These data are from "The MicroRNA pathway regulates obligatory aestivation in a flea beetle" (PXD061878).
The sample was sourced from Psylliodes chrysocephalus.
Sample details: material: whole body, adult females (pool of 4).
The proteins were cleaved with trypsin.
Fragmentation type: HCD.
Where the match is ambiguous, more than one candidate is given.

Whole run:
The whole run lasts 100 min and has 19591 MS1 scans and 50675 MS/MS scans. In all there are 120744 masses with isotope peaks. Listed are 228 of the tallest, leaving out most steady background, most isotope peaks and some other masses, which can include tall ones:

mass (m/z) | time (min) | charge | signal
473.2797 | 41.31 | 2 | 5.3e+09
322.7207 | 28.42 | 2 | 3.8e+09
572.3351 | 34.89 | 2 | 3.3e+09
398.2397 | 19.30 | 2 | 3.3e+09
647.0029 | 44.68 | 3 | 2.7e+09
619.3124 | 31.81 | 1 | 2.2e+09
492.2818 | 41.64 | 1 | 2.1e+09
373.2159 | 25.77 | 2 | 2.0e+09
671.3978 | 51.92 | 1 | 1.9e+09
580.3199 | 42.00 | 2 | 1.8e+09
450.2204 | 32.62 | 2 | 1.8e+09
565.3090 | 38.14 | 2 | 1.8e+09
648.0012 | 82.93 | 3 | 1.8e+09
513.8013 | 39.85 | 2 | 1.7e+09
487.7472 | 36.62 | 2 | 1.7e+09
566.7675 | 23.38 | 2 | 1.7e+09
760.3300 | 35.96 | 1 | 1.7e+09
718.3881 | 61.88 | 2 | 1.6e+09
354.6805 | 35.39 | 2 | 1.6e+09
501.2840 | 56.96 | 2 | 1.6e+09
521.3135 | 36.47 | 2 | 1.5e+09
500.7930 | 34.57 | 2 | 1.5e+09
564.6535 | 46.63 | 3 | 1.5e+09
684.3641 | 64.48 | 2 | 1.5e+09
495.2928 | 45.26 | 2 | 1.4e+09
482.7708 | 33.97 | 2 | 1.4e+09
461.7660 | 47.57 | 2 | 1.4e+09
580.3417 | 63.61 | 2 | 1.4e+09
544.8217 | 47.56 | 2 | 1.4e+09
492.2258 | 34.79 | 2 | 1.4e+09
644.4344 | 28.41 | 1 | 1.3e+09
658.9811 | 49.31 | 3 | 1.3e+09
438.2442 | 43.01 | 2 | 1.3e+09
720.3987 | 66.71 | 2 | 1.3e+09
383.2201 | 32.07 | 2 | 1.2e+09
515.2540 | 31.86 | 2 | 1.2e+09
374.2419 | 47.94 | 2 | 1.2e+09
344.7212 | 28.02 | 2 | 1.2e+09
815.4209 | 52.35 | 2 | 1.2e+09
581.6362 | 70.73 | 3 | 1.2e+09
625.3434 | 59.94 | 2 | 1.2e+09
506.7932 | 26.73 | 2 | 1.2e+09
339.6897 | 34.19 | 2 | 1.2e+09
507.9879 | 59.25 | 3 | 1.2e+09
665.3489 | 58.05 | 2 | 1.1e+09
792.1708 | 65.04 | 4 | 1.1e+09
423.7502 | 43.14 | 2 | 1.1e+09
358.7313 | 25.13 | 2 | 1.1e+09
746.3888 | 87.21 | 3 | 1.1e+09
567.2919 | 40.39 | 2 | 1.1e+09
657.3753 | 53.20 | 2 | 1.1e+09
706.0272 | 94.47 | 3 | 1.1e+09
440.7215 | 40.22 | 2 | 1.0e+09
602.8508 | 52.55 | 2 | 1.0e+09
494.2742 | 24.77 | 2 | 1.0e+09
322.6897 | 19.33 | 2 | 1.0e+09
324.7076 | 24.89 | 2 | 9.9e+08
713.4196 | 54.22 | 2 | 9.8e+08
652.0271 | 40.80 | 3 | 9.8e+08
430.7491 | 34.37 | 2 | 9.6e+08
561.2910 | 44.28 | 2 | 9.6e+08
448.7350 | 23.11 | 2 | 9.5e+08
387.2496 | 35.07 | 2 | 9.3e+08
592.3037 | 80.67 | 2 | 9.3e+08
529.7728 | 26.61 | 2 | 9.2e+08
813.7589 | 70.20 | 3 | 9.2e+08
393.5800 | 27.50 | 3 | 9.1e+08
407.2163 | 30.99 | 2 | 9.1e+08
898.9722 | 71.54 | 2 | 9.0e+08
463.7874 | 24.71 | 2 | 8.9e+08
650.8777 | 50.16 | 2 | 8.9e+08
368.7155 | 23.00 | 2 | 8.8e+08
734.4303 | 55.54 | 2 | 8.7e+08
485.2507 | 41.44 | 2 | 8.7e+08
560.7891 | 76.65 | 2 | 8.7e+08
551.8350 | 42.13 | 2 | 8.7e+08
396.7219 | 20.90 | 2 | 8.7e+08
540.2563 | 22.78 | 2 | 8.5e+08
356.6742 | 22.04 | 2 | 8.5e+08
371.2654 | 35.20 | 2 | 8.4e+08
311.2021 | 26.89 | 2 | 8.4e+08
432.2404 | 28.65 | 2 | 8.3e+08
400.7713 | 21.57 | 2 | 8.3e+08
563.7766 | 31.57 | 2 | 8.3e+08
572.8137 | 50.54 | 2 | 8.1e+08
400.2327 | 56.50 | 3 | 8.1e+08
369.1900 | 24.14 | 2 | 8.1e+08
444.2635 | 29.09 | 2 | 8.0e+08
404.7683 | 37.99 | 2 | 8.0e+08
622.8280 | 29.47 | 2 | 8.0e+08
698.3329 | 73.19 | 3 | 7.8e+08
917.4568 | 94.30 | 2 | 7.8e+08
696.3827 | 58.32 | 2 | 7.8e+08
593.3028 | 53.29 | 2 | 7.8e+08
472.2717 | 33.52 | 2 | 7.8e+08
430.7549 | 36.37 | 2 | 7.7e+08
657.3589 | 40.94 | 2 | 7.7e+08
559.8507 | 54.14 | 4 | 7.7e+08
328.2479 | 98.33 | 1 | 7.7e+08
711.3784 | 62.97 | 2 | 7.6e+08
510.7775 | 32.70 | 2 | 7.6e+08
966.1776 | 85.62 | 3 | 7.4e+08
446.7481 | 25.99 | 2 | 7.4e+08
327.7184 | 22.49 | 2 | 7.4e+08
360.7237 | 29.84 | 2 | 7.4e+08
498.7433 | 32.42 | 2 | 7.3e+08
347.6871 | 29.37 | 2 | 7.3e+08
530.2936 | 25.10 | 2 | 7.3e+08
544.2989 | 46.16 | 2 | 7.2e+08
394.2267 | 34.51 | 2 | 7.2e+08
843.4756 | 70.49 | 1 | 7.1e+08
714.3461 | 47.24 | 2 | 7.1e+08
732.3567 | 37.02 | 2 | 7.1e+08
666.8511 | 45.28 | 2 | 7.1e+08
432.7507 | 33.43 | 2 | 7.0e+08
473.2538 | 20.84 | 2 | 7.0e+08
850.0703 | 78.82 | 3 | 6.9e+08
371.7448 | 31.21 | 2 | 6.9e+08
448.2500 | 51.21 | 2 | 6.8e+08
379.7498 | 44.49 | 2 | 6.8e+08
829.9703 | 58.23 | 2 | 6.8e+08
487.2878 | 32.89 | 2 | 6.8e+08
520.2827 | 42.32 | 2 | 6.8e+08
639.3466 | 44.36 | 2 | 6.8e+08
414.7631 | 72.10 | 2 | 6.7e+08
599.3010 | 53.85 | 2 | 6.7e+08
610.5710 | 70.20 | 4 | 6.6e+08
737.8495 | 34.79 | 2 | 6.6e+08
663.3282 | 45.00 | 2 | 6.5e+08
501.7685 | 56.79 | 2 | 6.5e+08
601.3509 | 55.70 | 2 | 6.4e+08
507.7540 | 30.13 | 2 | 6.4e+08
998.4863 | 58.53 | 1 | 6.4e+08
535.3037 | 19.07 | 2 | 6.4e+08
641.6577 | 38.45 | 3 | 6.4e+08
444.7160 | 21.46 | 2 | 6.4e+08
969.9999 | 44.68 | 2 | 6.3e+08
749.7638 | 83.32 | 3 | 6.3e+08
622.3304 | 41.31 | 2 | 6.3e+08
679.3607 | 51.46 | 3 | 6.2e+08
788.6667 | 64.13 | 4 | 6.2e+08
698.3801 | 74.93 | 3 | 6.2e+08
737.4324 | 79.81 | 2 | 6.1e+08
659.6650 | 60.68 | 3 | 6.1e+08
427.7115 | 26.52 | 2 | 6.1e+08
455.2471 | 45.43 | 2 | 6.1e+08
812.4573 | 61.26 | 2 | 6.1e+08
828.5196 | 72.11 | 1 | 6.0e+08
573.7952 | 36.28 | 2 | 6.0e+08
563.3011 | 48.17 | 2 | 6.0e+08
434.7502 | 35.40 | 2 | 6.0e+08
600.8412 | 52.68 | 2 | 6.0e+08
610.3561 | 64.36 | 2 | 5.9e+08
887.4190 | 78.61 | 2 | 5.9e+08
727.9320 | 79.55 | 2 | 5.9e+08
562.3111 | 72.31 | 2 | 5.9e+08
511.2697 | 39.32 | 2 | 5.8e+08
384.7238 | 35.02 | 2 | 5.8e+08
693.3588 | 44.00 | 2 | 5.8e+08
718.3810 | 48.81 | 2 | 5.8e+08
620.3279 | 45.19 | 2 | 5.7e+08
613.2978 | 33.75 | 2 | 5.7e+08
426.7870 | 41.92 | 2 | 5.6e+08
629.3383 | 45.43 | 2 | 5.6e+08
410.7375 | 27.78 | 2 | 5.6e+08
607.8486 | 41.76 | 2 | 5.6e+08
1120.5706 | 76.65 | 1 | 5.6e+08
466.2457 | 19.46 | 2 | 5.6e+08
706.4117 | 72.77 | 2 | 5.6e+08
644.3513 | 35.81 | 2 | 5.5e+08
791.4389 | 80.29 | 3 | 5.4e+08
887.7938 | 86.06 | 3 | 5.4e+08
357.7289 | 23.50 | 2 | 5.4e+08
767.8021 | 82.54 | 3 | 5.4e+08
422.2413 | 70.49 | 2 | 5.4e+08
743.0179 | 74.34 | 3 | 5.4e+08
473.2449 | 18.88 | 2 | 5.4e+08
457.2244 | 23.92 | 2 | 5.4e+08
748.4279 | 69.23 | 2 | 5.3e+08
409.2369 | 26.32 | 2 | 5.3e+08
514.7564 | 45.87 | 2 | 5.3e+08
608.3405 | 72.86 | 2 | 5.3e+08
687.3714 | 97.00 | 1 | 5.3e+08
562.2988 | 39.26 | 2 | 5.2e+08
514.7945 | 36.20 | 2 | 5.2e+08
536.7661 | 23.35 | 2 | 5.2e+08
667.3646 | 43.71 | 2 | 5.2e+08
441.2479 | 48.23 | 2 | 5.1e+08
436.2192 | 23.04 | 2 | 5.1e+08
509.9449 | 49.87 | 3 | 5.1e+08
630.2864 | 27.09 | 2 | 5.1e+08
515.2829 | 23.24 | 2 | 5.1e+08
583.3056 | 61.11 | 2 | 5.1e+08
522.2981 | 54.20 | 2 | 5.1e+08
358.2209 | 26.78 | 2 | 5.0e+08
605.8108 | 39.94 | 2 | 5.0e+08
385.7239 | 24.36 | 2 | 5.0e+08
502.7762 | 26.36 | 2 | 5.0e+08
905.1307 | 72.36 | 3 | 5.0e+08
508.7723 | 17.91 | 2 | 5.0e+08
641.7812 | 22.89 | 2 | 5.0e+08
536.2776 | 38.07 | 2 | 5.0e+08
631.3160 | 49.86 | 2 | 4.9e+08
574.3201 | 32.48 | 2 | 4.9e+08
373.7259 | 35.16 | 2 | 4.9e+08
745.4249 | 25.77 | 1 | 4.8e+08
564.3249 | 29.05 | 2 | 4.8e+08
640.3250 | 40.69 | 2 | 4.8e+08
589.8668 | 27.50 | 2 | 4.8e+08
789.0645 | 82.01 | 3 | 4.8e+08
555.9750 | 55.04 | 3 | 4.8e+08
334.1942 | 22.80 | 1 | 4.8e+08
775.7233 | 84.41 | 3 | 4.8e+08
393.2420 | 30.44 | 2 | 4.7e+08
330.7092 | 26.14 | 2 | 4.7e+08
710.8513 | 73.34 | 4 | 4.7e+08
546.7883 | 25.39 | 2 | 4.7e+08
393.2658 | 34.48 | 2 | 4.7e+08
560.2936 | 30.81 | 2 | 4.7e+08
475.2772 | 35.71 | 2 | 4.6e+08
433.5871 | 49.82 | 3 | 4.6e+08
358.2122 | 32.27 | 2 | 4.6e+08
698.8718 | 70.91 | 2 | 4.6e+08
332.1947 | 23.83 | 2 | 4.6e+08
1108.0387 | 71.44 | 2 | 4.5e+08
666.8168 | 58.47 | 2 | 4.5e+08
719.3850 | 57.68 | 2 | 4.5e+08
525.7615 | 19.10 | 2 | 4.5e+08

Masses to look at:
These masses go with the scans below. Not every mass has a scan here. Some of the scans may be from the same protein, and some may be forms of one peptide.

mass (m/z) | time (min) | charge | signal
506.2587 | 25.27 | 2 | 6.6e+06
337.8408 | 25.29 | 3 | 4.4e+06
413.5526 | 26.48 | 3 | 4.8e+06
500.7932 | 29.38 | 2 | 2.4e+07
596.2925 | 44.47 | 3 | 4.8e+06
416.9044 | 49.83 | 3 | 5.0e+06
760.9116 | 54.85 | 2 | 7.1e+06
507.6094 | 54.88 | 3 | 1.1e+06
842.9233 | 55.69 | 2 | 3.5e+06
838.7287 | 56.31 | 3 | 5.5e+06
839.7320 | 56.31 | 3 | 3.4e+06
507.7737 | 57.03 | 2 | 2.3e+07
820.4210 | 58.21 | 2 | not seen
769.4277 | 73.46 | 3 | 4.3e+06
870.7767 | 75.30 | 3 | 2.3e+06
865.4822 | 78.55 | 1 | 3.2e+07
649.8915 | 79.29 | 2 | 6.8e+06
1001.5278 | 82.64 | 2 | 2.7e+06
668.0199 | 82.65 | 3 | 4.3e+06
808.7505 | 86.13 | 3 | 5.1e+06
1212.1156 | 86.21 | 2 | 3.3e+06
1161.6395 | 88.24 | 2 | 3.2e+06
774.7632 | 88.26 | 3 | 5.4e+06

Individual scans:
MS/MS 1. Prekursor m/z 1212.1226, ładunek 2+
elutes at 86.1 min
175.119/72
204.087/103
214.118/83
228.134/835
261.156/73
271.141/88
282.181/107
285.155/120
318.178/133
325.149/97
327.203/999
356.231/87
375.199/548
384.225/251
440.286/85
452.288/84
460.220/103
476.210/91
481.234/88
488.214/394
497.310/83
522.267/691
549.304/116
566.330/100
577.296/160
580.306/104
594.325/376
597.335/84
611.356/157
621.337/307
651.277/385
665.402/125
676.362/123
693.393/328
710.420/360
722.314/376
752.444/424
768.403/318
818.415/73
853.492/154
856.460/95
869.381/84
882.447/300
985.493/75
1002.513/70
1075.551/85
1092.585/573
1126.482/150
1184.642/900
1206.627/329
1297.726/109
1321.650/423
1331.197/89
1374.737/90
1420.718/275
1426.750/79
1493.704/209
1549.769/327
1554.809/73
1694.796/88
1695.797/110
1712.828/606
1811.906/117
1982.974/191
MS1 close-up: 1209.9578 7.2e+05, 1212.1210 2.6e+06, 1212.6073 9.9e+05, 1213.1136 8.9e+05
Best candidate: LNVLGNVYEVDNPLNFVFGGNK picked at isotope +1
Posterior probability: 99%
From: Uncharacterized protein (PSYICH_LOCUS4947, A0A9P0CLM9)
Fragment assignments: 214.118 NV internal; 228.134 b2; 261.156 y2; 271.141 GNV internal; 285.155 LGN internal; 318.178 y3; 327.203 b3; 375.199 y4; 384.225 NVLG internal; 440.286 b4; 497.310 b5; 522.267 y5; 594.325 b6-NH3; 611.356 b6; 621.337 y6; 693.393 b7-NH3; 710.420 b7; 768.403 y7; 856.460 b8-NH3; 882.447 y8; 985.493 b9-NH3; 1075.551 y10-NH3; 1092.585 y10; 1206.627 y11; 1321.650 y12; 1420.718 y13; 1549.769 y14; 1695.797 y15-NH3; 1712.828 y15; 1811.906 y16; 1982.974 y18

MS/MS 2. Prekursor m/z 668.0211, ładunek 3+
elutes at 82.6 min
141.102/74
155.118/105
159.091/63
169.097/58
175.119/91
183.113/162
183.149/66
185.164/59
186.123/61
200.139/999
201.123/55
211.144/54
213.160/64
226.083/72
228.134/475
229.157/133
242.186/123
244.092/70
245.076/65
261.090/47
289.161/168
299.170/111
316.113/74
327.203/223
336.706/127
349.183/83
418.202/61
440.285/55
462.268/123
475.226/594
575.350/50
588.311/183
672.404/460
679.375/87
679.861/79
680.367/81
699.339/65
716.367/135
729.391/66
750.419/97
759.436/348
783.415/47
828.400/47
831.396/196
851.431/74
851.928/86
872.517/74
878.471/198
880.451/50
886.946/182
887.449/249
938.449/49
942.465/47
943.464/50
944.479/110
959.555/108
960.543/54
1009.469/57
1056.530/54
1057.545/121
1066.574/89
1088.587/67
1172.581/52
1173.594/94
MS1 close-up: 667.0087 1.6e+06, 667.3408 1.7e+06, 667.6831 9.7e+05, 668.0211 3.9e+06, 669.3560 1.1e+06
Best candidate: NLVLVDEMESLSPILSSR
Posterior probability: 99%
From: Splicing factor 3B subunit 3 (PSYICH_LOCUS9846, A0A9P0GC84)
Fragment assignments: 175.119 y1; 183.113 SL-H2O internal; 183.149 PI-CO internal; 185.164 LV-CO internal; 200.139 a2; 201.123 SL internal; 211.144 PI internal; 213.160 LV internal; 228.134 b2; 245.076 DE internal; 261.090 EM internal; 327.203 b3; 336.706 y6^2; 349.183 y3; 440.285 b4; 462.268 y4; 575.350 y5; 672.404 y6; 759.436 y7; 872.517 y8; 959.555 y9; 1088.587 y10

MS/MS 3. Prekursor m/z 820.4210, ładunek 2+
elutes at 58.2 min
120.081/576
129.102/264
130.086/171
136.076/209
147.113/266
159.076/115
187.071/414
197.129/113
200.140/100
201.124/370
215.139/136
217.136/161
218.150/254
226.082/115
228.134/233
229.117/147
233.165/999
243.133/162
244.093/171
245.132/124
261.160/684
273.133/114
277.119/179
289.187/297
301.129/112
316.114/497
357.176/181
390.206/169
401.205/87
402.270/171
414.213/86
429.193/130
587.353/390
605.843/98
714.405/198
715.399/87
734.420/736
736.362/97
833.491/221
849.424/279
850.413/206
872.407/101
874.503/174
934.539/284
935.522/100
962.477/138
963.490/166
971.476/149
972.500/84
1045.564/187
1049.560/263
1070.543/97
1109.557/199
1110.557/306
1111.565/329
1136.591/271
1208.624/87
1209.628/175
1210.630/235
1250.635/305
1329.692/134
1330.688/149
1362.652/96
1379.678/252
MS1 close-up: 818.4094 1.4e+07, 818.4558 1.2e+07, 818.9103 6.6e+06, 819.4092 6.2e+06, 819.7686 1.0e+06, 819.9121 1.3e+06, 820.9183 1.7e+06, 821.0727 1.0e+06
Best candidate: LFENSDTVFGQIAAK
Posterior probability: 99%
From: Uncharacterized protein (PSYICH_LOCUS5812, A0A9P0CUI4)
Fragment assignments: 120.081 F immonium; 129.102 y1-H2O; 130.086 y1-NH3; 147.113 y1; 200.140 y2-H2O; 201.124 y2-NH3; 218.150 y2; 226.082 EN-H2O internal; 233.165 a2; 244.093 EN internal; 261.160 b2; 277.119 FE internal; 289.187 y3; 390.206 b3; 402.270 y4; 587.353 y6; 734.420 y7; 833.491 y8; 934.539 y9; 1049.560 y10; 1136.591 y11; 1250.635 y12; 1362.652 y13-NH3; 1379.678 y13

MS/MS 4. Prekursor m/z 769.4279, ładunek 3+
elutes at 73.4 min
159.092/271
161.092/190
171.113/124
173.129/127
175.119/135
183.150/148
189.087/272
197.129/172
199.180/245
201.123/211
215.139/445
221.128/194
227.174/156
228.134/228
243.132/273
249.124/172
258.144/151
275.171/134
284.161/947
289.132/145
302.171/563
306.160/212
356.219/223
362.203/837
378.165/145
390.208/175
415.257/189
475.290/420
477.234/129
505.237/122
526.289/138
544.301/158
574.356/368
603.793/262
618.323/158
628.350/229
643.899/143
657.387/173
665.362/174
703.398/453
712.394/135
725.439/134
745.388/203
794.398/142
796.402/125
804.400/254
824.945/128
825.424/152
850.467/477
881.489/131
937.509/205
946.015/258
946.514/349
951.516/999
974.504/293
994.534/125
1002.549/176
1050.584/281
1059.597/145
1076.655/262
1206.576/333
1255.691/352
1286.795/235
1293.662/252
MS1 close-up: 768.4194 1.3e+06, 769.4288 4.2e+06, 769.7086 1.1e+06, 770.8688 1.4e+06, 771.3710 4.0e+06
Best candidate: TSLIELLNKNEVTFEVISQK picked at isotope +1
Posterior probability: 90%
From: Saccharopine dehydrogenase NADP binding domain-containing protein (PSYICH_LOCUS12956, A0A9P0D3T0)
Fragment assignments: 161.092 a2; 173.129 SL-CO internal; 189.087 b2; 199.180 LI-CO internal; 201.123 SL internal; 215.139 IE-CO internal; 221.128 TF-CO internal; 227.174 LI internal; 228.134 LN internal; 243.132 IE internal; 249.124 TF internal; 258.144 y2-NH3; 275.171 y2; 284.161 b3-H2O; 302.171 b3; 356.219 LIE internal; 362.203 y3; 378.165 TFE internal; 415.257 b4; 475.290 y4; 477.234 EVTF internal; 526.289 b5-H2O; 544.301 b5; 574.356 y5; 628.350 b11^2; 657.387 b6; 703.398 y6; 824.945 y14^2; 850.467 y7; 881.489 y15^2; 937.509 y16-NH3^2; 946.015 y16^2; 946.514 y16^2 isotope; 951.516 y8; 1002.549 y17^2; 1050.584 y9; 1255.691 b11; 1293.662 y11

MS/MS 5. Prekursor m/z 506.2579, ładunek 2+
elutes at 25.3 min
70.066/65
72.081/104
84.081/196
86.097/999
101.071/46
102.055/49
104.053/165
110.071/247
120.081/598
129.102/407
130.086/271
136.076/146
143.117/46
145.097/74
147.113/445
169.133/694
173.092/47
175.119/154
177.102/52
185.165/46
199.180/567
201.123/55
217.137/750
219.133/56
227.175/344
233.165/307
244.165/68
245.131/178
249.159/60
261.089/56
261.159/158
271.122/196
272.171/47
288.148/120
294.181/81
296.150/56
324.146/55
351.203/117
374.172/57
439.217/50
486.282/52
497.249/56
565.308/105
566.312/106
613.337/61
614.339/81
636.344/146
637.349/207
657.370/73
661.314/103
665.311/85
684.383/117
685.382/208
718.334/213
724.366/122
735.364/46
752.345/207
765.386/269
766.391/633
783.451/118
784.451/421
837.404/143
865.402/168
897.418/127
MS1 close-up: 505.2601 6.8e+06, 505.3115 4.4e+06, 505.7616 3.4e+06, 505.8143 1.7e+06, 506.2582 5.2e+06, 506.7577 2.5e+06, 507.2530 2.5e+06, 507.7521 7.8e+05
Best candidate: MRPFEGFK
Posterior probability: 95%
From: Uncharacterized protein (PSYICH_LOCUS307, A0A9P0CE81)
Fragment assignments: 70.066 P immonium; 84.081 K-NH3 immonium; 102.055 E immonium; 104.053 M immonium; 120.081 F immonium; 129.102 y1-H2O; 130.086 y1-NH3; 147.113 y1; 271.122 b2-NH3; 288.148 b2; 294.181 y2; 351.203 y3; 374.172 PFE internal; 497.249 precursor-H2O^2; 661.314 b5; 718.334 b6; 724.366 y6; 837.404 a7; 865.402 b7

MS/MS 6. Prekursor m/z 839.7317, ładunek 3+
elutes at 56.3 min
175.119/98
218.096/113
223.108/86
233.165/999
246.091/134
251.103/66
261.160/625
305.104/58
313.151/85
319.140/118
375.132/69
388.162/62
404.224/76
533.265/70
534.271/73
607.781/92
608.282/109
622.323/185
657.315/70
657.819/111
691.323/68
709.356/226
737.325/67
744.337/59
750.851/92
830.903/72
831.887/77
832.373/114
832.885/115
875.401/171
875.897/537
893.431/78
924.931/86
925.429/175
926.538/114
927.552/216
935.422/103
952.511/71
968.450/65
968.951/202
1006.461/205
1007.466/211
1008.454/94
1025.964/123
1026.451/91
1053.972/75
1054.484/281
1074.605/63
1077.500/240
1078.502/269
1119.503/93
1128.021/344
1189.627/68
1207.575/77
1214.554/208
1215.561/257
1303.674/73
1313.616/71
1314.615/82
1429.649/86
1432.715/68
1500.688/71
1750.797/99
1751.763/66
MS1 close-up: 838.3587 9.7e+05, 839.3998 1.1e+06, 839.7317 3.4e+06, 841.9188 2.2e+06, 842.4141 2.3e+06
Best candidate: FLFGNSVSYADVHAAC(cam)EIEQTR picked at isotope +3
Posterior probability: 70%
Alternative assignments: FLFGN(deam)SVSYADVHAAC(cam)EIEQTR picked at isotope +2 (confidence 25%)
The 1 Da shift has two readings: isotope or deamidation.
From: glutathione transferase (PSYICH_LOCUS5265, A0A9P0GAZ6)
Fragment assignments, assuming the first: 175.119 y1; 233.165 a2; 261.160 b2; 319.140 FGN internal; 404.224 y3; 533.265 y4; 534.271 y4 isotope; 607.781 y10^2; 608.282 y10^2 isotope; 657.315 y11^2; 657.819 y11^2 isotope; 831.887 y14^2; 875.401 y15^2; 875.897 y15^2 isotope; 924.931 y16^2; 925.429 y16^2 isotope; 935.422 y7; 968.450 y17^2; 968.951 y17^2 isotope; 1006.461 y8; 1007.466 y8 isotope; 1053.972 y19^2; 1077.500 y9; 1078.502 y9 isotope; 1214.554 y10; 1215.561 y10 isotope; 1313.616 y11; 1314.615 y11 isotope

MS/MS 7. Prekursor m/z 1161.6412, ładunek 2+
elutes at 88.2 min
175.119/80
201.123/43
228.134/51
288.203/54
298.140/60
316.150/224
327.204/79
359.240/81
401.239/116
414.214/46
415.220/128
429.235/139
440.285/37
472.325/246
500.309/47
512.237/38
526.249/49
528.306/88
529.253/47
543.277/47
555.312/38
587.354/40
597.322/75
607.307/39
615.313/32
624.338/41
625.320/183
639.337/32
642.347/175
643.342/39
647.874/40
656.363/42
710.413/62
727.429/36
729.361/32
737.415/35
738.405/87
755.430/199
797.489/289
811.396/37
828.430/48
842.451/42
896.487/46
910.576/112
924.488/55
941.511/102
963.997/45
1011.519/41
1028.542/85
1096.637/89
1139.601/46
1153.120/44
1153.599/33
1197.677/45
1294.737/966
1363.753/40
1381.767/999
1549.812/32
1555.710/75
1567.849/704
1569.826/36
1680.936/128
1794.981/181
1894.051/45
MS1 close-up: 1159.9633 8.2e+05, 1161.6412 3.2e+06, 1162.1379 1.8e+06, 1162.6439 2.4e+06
Best candidate: LSDIVNLWSPTGELPLDLALR
Posterior probability: 99%
From: BTB domain-containing protein (PSYICH_LOCUS1087, A0A9P0G7F1)
Fragment assignments: 175.119 y1; 201.123 b2; 228.134 NL internal; 288.203 y2; 298.140 b3-H2O; 316.150 b3; 327.204 IVN internal; 359.240 y3; 401.239 a4; 414.214 NLW internal; 415.220 SDIV internal; 429.235 b4; 440.285 IVNL internal; 472.325 y4; 500.309 a5; 528.306 b5; 587.354 y5; 624.338 b6-H2O; 625.320 b6-NH3; 642.347 b6; 647.874 y12^2; 737.415 b7-H2O; 738.405 b7-NH3; 755.430 b7; 797.489 y7; 910.576 y8; 924.488 b8-NH3; 941.511 b8; 1011.519 b9-NH3; 1028.542 b9; 1096.637 y10; 1153.120 precursor-NH3^2; 1197.677 y11; 1294.737 y12; 1363.753 y13-H2O; 1381.767 y13; 1567.849 y14; 1680.936 y15; 1794.981 y16; 1894.051 y17

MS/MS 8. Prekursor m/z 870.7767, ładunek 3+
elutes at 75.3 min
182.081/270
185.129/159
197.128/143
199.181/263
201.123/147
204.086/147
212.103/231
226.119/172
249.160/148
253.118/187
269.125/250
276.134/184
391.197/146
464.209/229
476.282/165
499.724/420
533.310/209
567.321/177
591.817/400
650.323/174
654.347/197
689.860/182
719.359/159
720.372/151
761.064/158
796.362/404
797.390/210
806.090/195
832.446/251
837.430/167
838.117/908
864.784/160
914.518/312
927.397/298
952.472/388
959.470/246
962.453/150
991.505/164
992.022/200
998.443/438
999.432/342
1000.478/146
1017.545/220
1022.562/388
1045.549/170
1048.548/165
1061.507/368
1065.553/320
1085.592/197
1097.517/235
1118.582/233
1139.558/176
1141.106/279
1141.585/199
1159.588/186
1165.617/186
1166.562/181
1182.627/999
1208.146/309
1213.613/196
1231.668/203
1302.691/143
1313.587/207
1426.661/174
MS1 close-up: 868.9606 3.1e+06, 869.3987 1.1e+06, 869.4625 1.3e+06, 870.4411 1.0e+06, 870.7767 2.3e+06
Best candidate: HGLEVMEMAVSELPGNPNAVWTVK picked at isotope +2
Posterior probability: 90%
From: Splicing factor 3B subunit 3 (PSYICH_LOCUS9846, A0A9P0GC84)
Fragment assignments: 269.125 PGN internal; 464.209 b8^2; 499.724 b9^2; 533.310 y4; 591.817 y11^2; 796.362 b7; 832.446 y16-H2O^2; 914.518 y8; 927.397 b8; 998.443 b9; 1085.592 y10; 1097.517 b10; 1165.617 y11-NH3; 1182.627 y11; 1313.587 b12; 1426.661 b13

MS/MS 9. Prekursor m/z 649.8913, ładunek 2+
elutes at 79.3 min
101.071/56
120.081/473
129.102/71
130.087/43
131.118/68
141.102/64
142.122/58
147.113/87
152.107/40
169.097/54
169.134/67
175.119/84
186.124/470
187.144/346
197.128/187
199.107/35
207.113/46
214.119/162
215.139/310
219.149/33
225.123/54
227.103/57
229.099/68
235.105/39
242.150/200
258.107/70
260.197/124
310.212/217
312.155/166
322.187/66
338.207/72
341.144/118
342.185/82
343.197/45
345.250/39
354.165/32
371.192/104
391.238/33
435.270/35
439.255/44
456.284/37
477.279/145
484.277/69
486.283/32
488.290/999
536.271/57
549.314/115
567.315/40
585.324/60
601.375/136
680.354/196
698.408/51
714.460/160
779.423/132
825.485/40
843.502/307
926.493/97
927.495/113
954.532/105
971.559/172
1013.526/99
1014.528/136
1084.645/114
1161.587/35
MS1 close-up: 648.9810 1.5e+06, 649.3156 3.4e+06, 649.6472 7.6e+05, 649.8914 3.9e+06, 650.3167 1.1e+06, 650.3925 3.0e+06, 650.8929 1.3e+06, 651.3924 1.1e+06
Best candidate: LTLQELIPMLK
Posterior probability: 99%
From: Uncharacterized protein (PSYICH_LOCUS5919, A0A9P0CR85)
Fragment assignments: 101.071 Q immonium; 129.102 y1-H2O; 130.087 y1-NH3; 147.113 y1; 187.144 a2; 197.128 b2-H2O; 215.139 b2; 229.099 PM internal; 242.150 LQ internal; 258.107 QE internal; 260.197 y2; 310.212 b3-H2O; 342.185 IPM internal; 343.197 TLQ internal; 371.192 LQE internal; 391.238 y3; 439.255 b4-NH3; 456.284 b4; 477.279 y8-H2O^2; 484.277 LQEL internal; 486.283 y8^2; 488.290 y4; 567.315 b5-H2O; 585.324 b5; 601.375 y5; 698.408 b6; 714.460 y6; 825.485 y7-H2O; 843.502 y7; 954.532 y8-NH3; 971.559 y8; 1084.645 y9
Likely interfering peptide: NVSGSPENFSFVMNIFR/3 at m/z 648.98, with 175.119 y1; 214.119 b2; 322.187 y2; 435.270 y3; 549.314 y4; 680.354 y5; 779.423 y6; 926.493 y7; 1013.526 y8

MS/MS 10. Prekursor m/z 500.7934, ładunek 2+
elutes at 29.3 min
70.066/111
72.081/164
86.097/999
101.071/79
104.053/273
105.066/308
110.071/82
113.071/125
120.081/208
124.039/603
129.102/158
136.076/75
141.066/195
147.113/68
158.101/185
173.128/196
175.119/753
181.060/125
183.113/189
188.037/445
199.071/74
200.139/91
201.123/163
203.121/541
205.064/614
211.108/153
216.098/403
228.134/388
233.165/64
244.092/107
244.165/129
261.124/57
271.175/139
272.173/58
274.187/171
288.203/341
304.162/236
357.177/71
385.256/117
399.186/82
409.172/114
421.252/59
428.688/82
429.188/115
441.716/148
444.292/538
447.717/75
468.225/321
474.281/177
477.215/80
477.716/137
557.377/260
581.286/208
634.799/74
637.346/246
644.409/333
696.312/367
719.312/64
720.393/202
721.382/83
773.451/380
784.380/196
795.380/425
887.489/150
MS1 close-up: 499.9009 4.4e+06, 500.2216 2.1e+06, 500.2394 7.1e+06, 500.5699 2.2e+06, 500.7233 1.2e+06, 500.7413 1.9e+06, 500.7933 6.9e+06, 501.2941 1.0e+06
Best candidate: LNESIGIVR
Posterior probability: 99%
From: glutathione transferase (PSYICH_LOCUS5265, A0A9P0GAZ6)
Fragment assignments: 72.081 V immonium; 86.097 L/I immonium; 175.119 y1; 200.139 a2; 211.108 b2-NH3; 228.134 b2; 274.187 y2; 357.177 b3; 444.292 y4; 557.377 y5; 644.409 y6; 773.451 y7; 887.489 y8
Likely interfering peptide: GM(ox)VDC(cam)FVR/2 at m/z 500.22, with 205.064 b2; 421.252 y3; 581.286 y4; 696.312 y5; 795.380 y6

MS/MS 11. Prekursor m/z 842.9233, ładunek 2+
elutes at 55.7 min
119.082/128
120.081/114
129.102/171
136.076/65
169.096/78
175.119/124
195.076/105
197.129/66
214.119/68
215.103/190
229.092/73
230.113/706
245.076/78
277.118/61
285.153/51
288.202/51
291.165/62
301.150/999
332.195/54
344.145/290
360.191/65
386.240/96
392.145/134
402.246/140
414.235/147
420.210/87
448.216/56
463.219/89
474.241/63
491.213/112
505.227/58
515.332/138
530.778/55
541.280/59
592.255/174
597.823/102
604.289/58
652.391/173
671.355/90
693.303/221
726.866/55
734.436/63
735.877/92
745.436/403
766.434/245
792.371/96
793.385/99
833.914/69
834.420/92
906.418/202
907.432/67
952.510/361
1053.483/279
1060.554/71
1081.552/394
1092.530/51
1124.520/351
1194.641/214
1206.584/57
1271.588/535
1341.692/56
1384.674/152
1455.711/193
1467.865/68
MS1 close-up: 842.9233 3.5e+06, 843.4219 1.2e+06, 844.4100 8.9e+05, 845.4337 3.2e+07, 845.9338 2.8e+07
Best candidate: VDEFLEWNHLNIR
Posterior probability: 99%
From: glutathione transferase (PSYICH_LOCUS5265, A0A9P0GAZ6)
Fragment assignments: 120.081 F immonium; 175.119 y1; 215.103 b2; 288.202 y2; 344.145 b3; 392.145 DEF internal; 402.246 y3; 463.219 a4; 491.213 b4; 505.227 DEFL internal; 515.332 y4; 541.280 y8^2; 597.823 y9^2; 604.289 b5; 652.391 y5; 671.355 y10^2; 726.866 y11-H2O^2; 735.877 y11^2; 766.434 y6; 793.385 y12^2; 833.914 precursor-H2O^2; 834.420 precursor-NH3^2; 952.510 y7; 1081.552 y8; 1194.641 y9; 1341.692 y10
Likely interfering peptide: TQAIFAFNVTGDESGK/2 at m/z 842.91, with 230.113 b2; 291.165 y3; 301.150 b3; 414.235 b4; 420.210 y4; 592.255 y6; 693.303 y7; 792.371 y8; 906.418 y9; 1053.483 y10; 1124.520 y11; 1271.588 y12; 1384.674 y13; 1455.711 y14

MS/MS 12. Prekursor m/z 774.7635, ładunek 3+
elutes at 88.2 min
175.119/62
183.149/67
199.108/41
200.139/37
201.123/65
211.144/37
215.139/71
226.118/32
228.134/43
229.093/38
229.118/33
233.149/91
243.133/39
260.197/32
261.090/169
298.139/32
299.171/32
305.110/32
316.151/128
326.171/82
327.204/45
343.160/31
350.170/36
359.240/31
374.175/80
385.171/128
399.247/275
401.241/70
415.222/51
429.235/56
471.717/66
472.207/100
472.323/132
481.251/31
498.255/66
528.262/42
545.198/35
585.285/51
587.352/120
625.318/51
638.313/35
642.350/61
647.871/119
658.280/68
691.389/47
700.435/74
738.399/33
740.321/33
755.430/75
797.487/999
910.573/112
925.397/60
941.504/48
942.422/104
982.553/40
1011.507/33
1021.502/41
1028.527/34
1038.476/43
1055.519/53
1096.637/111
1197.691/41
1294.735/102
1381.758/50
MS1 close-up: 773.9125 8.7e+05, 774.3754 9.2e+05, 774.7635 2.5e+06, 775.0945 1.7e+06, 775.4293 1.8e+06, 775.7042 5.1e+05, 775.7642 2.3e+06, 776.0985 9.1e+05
The same neutral mass as scan 7, in a different charge state and at about the same time. Recurring here: scan 7's y5, y7, y8, y10, y11, y12, y12^2 and y13.
Best candidate: LSDIVNLWSPTGELPLDLALR
Posterior probability: 99%
From: BTB domain-containing protein (PSYICH_LOCUS1087, A0A9P0G7F1)
Fragment assignments: 175.119 y1; 183.149 LP-CO internal; 199.108 PT internal; 200.139 NL-CO internal; 201.123 b2; 211.144 LP internal; 215.139 EL-CO internal; 228.134 NL internal; 229.118 DI internal; 243.133 EL internal; 298.139 b3-H2O; 316.151 b3; 326.171 PLD internal; 327.204 IVN internal; 343.160 SPTG internal; 359.240 y3; 385.171 PTGE internal; 399.247 y7^2; 401.241 a4; 415.222 SDIV internal; 429.235 b4; 472.323 y4; 498.255 PTGEL internal; 587.352 y5; 625.318 b6-NH3; 642.350 b6; 647.871 y12^2; 691.389 y13^2; 700.435 y6; 738.399 b7-NH3; 755.430 b7; 797.487 y7; 910.573 y8; 941.504 b8; 1011.507 b9-NH3; 1096.637 y10; 1197.691 y11; 1294.735 y12; 1381.758 y13

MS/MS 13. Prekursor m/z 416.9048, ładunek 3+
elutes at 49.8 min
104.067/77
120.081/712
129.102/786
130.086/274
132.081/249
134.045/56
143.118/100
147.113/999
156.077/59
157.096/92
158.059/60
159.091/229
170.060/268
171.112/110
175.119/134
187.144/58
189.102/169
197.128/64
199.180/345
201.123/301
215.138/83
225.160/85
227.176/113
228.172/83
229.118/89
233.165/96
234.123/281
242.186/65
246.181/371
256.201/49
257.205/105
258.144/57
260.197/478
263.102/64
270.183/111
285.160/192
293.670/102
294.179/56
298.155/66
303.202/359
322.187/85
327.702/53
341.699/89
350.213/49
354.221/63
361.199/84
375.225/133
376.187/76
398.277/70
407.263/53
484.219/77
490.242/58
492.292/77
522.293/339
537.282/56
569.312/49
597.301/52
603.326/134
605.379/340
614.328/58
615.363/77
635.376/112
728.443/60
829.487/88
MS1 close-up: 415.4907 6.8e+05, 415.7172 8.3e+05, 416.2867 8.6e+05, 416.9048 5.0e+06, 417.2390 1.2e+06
Best candidate: WKEGLLFDLK
Posterior probability: 98%
From: SURF1-like protein (PSYICH_LOCUS8923, A0A9P0CSB8)
Fragment assignments: 120.081 F immonium; 129.102 y1-H2O; 130.086 y1-NH3; 147.113 y1; 159.091 W immonium; 242.186 y2-H2O; 260.197 y2; 298.155 b2-NH3; 375.225 y3; 376.187 LFD internal; 484.219 b4-NH3; 522.293 y4; 597.301 b5-NH3; 614.328 b5; 635.376 y5

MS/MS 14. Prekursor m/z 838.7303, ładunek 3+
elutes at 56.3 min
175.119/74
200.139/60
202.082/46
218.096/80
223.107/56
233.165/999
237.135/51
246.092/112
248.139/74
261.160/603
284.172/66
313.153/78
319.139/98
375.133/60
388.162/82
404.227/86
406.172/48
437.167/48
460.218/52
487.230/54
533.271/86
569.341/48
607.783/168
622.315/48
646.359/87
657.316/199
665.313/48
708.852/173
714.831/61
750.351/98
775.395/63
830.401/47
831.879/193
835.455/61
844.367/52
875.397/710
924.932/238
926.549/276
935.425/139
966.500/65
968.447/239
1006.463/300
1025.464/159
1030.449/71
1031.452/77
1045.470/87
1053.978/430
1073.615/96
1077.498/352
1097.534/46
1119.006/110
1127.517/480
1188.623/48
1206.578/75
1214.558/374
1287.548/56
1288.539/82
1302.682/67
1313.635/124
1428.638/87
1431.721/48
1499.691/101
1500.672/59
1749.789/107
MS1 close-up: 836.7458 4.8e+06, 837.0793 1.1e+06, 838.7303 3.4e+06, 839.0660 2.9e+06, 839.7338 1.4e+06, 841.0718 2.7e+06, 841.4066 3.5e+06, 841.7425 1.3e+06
Best candidate: FLFGNSVSYADVHAAC(cam)EIEQTR
Posterior probability: 99%
From: glutathione transferase (PSYICH_LOCUS5265, A0A9P0GAZ6)
Fragment assignments: 175.119 y1; 202.082 NS internal; 233.165 a2; 237.135 VH internal; 261.160 b2; 319.139 FGN internal; 404.227 y3; 406.172 FGNS internal; 437.167 SYAD internal; 533.271 y4; 607.783 y10^2; 657.316 y11^2; 714.831 y12^2; 750.351 y13^2; 775.395 y6; 831.879 y14^2; 875.397 y15^2; 924.932 y16^2; 935.425 y7; 968.447 y17^2; 1006.463 y8; 1025.464 y18^2; 1045.470 y19-NH3^2; 1053.978 y19^2; 1077.498 y9; 1119.006 y20-NH3^2; 1127.517 y20^2; 1214.558 y10; 1313.635 y11; 1499.691 y13; 1749.789 y15
Likely interfering peptide: NMENDFPLFTAIHK/2 at m/z 838.91, with 246.092 b2; 284.172 y2; 375.133 b3; 569.341 y5; 926.549 y8; 1073.615 y9; 1302.682 y11; 1431.721 y12

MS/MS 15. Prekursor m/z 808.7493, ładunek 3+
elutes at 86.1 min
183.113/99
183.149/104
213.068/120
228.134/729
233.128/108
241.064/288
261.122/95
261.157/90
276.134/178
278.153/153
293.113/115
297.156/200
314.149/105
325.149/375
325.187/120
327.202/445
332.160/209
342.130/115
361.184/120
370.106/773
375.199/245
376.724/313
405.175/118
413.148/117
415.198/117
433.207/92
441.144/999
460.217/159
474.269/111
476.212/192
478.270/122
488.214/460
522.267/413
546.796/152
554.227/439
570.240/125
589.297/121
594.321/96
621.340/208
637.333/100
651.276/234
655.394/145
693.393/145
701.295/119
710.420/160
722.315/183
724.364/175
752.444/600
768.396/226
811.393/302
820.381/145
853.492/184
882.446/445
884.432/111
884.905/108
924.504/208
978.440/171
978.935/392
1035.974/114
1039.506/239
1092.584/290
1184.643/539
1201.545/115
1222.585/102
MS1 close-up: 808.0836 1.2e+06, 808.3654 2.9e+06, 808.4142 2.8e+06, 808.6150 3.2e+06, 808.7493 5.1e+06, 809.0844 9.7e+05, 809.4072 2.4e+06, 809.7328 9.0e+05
Best candidate: LNVLGNVYEVDN(deam)PLNFVFGGNK picked at isotope +1
Posterior probability: 60%
Alternative assignments: LNVLGNVYEVDNPLNFVFGGNK picked at isotope +2 (confidence 25%)
The 1 Da shift has two readings: isotope or deamidation.
From: Uncharacterized protein (PSYICH_LOCUS4947, A0A9P0CLM9)
Fragment assignments, assuming the first: 228.134 b2; 261.157 y2; 325.187 PLN internal; 327.202 b3; 361.184 NFV internal; 375.199 y4; 474.269 LNFV internal; 522.267 y5; 546.796 y10^2; 594.321 b6-NH3; 621.340 y6; 693.393 b7-NH3; 710.420 b7; 882.446 y8; 1092.584 y10

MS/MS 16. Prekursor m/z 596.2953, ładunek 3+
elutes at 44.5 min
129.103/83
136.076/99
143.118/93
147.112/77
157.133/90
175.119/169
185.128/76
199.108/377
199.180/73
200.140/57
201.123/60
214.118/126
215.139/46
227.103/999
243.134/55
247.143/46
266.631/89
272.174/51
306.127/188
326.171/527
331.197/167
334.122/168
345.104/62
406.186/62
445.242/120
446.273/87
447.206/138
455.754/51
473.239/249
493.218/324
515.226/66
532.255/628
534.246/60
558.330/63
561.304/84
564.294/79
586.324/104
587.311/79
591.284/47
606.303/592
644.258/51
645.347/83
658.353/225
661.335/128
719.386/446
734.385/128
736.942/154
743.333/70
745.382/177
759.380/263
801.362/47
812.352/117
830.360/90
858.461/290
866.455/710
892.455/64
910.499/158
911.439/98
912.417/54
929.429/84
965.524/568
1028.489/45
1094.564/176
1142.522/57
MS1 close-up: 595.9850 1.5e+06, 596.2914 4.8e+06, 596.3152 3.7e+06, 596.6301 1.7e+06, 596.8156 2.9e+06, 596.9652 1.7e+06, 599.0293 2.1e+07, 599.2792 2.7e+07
Best candidate: AQHFC(cam)VSVVNIPMER
Posterior probability: 99%
From: Uncharacterized protein (PSYICH_LOCUS5812, A0A9P0CUI4)
Fragment assignments: 175.119 y1; 266.631 y4^2; 515.226 y4-NH3; 532.255 y4; 644.258 b5; 645.347 y5; 743.333 b6; 759.380 y6; 812.352 b7-H2O; 830.360 b7; 858.461 y7; 912.417 b8-NH3; 929.429 b8; 1028.489 b9; 1142.522 b10

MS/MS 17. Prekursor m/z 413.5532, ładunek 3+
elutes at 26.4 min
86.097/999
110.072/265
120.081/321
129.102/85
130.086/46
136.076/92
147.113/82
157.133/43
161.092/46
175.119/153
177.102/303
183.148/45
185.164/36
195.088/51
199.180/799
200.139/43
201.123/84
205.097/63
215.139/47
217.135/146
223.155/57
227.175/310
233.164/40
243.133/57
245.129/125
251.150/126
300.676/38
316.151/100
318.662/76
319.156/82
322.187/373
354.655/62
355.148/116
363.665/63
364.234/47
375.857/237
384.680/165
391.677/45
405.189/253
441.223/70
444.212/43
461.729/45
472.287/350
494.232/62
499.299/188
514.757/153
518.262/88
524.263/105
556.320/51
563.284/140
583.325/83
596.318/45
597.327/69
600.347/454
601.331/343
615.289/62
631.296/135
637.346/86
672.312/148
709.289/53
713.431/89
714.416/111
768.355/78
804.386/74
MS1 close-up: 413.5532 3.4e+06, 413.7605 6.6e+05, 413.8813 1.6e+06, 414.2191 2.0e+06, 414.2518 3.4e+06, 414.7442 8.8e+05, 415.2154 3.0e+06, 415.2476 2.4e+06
Best candidate: IPFIHHGDFR
Posterior probability: 99%
From: glutathione transferase (PSYICH_LOCUS5265, A0A9P0GAZ6)
Fragment assignments: 86.097 L/I immonium; 110.072 H immonium; 120.081 F immonium; 175.119 y1; 183.148 a2; 316.151 y5^2; 322.187 y2; 375.857 y9^3; 384.680 y6^2; 441.223 y7^2; 494.232 y4; 514.757 y8^2; 563.284 y9^2; 631.296 y5; 768.355 y6

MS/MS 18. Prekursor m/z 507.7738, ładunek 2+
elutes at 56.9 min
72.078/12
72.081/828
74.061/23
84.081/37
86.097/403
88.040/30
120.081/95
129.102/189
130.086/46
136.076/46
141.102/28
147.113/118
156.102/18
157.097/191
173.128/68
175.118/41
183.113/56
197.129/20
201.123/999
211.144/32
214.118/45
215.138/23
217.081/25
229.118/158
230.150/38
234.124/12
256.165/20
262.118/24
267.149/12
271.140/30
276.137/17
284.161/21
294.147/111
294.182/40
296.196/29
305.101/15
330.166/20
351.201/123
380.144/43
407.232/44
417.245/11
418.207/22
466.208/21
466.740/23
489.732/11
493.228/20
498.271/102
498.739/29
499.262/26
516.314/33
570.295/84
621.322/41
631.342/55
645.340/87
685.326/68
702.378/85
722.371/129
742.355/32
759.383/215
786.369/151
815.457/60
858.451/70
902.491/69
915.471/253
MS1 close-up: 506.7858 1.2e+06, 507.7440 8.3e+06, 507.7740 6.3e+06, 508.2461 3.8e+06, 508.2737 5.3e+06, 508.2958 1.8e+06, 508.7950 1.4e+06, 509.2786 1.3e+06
Best candidate: VGVNFFGFK
Posterior probability: 99%
From: Uncharacterized protein (PSYICH_LOCUS4947, A0A9P0CLM9)
Fragment assignments: 72.081 V immonium; 84.081 K-NH3 immonium; 120.081 F immonium; 129.102 a2; 130.086 y1-NH3; 147.113 y1; 157.097 b2; 214.118 VN internal; 234.124 NF-CO internal; 256.165 b3; 262.118 NF internal; 271.140 GVN internal; 294.182 y2; 351.201 y3; 418.207 GVNF internal; 466.208 NFFG internal; 498.271 y4; 499.262 precursor-NH3^2; 645.340 y5; 742.355 y6-NH3; 759.383 y6; 858.451 y7; 915.471 y8
Likely interfering peptide: ISLADVLER/2 at m/z 508.29, with 175.118 y1; 201.123 b2; 417.245 y3; 516.314 y4; 631.342 y5; 702.378 y6; 815.457 y7; 902.491 y8

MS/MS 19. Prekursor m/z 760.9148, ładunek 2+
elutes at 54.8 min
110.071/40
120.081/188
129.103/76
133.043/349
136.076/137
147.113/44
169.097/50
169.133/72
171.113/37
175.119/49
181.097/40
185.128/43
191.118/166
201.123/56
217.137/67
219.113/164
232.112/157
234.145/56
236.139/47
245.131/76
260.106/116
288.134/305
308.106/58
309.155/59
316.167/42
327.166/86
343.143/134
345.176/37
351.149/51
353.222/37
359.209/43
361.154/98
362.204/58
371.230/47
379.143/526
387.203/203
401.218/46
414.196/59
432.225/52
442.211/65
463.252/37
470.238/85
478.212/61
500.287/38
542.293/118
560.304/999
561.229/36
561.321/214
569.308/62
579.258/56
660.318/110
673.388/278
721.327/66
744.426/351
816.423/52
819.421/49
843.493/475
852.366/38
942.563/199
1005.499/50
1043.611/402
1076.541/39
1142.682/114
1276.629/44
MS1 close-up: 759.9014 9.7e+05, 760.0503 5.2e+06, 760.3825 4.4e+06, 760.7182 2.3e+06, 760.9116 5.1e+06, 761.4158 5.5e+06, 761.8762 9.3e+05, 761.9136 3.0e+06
Best candidate: AFC(cam)VTVVALPTQSK
Posterior probability: 99%
From: Uncharacterized protein (PSYICH_LOCUS5812, A0A9P0CUI4)
Fragment assignments: 120.081 F immonium; 129.103 y1-H2O; 133.043 C(cam) immonium; 147.113 y1; 171.113 VA internal; 185.128 AL internal; 191.118 a2; 201.123 VT internal; 219.113 b2; 232.112 C(cam)V-CO internal; 234.145 y2; 260.106 C(cam)V internal; 308.106 FC(cam) internal; 309.155 PTQ-H2O internal; 327.166 PTQ internal; 343.143 C(cam)VT-H2O internal; 345.176 y3-NH3; 351.149 a3; 361.154 C(cam)VT internal; 362.204 y3; 371.230 TVVA internal; 379.143 b3; 414.196 PTQS internal; 463.252 y4; 478.212 b4; 542.293 y5-H2O; 560.304 y5; 579.258 b5; 660.318 b6-H2O; 673.388 y6; 744.426 y7; 843.493 y8; 942.563 y9; 1043.611 y10; 1142.682 y11

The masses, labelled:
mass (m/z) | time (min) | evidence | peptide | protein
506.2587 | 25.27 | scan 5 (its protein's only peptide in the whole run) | MRPFEGFK | Uncharacterized protein (A0A9P0CE81) (rests on one peptide)
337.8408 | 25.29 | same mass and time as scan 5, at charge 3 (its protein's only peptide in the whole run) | MRPFEGFK | Uncharacterized protein (A0A9P0CE81) (rests on one peptide)
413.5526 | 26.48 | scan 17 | IPFIHHGDFR | glutathione transferase (A0A9P0GAZ6)
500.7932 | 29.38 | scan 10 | LNESIGIVR | glutathione transferase (A0A9P0GAZ6)
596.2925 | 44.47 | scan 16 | AQHFC(cam)VSVVNIPMER | Uncharacterized protein (A0A9P0CUI4)
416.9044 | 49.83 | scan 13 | WKEGLLFDLK | SURF1-like protein (A0A9P0CSB8)
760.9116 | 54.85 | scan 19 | AFC(cam)VTVVALPTQSK | Uncharacterized protein (A0A9P0CUI4)
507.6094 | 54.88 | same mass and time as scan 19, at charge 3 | AFC(cam)VTVVALPTQSK | Uncharacterized protein (A0A9P0CUI4)
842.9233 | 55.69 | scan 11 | VDEFLEWNHLNIR | glutathione transferase (A0A9P0GAZ6)
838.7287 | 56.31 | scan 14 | FLFGNSVSYADVHAAC(cam)EIEQTR | glutathione transferase (A0A9P0GAZ6)
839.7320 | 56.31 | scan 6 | FLFGNSVSYADVHAAC(cam)EIEQTR picked at isotope +3 (uncertain) | glutathione transferase (A0A9P0GAZ6)
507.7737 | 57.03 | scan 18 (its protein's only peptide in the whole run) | VGVNFFGFK | Uncharacterized protein (A0A9P0CLM9) (rests on one peptide)
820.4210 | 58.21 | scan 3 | LFENSDTVFGQIAAK | Uncharacterized protein (A0A9P0CUI4)
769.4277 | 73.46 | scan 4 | TSLIELLNKNEVTFEVISQK picked at isotope +1 | Saccharopine dehydrogenase NADP binding domain-containing protein (A0A9P0D3T0)
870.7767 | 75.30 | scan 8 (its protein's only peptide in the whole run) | HGLEVMEMAVSELPGNPNAVWTVK picked at isotope +2 | Splicing factor 3B subunit 3 (A0A9P0GC84) (rests on one peptide)
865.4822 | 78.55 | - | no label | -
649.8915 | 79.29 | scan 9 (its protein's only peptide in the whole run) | LTLQELIPMLK | Uncharacterized protein (A0A9P0CR85) (rests on one peptide)
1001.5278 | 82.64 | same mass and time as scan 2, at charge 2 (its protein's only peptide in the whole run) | NLVLVDEMESLSPILSSR | Splicing factor 3B subunit 3 (A0A9P0GC84) (rests on one peptide)
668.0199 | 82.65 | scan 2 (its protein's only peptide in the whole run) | NLVLVDEMESLSPILSSR | Splicing factor 3B subunit 3 (A0A9P0GC84) (rests on one peptide)
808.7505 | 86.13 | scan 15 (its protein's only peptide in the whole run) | LNVLGNVYEVDN(deam)PLNFVFGGNK picked at isotope +1 (uncertain) | Uncharacterized protein (A0A9P0CLM9) (rests on one peptide)
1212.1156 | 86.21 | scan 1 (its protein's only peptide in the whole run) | LNVLGNVYEVDNPLNFVFGGNK picked at isotope +1 | Uncharacterized protein (A0A9P0CLM9) (rests on one peptide)
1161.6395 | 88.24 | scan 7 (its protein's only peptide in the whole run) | LSDIVNLWSPTGELPLDLALR | BTB domain-containing protein (A0A9P0G7F1) (rests on one peptide)
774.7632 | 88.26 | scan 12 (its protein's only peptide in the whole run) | LSDIVNLWSPTGELPLDLALR | BTB domain-containing protein (A0A9P0G7F1) (rests on one peptide)

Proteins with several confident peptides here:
- Scans 1, 15 and 18: 2 peptides of Uncharacterized protein (PSYICH_LOCUS4947, A0A9P0CLM9). These scans cover residues 111-132 and 331-339 of its 599 residues.
- Scans 2 and 8: 2 peptides of Splicing factor 3B subunit 3 (PSYICH_LOCUS9846, A0A9P0GC84). These scans cover residues 394-411 and 440-463 of its 1218 residues.
- Scans 3, 16 and 19: 3 peptides of Uncharacterized protein (PSYICH_LOCUS5812, A0A9P0CUI4). These scans cover residues 690-703, 1136-1150 and 1158-1172 of its 1175 residues.
- Scans 6, 10, 11, 14 and 17: 4 peptides of glutathione transferase (PSYICH_LOCUS5265, A0A9P0GAZ6). These scans cover residues 55-73, 96-108 and 158-179 of its 229 residues.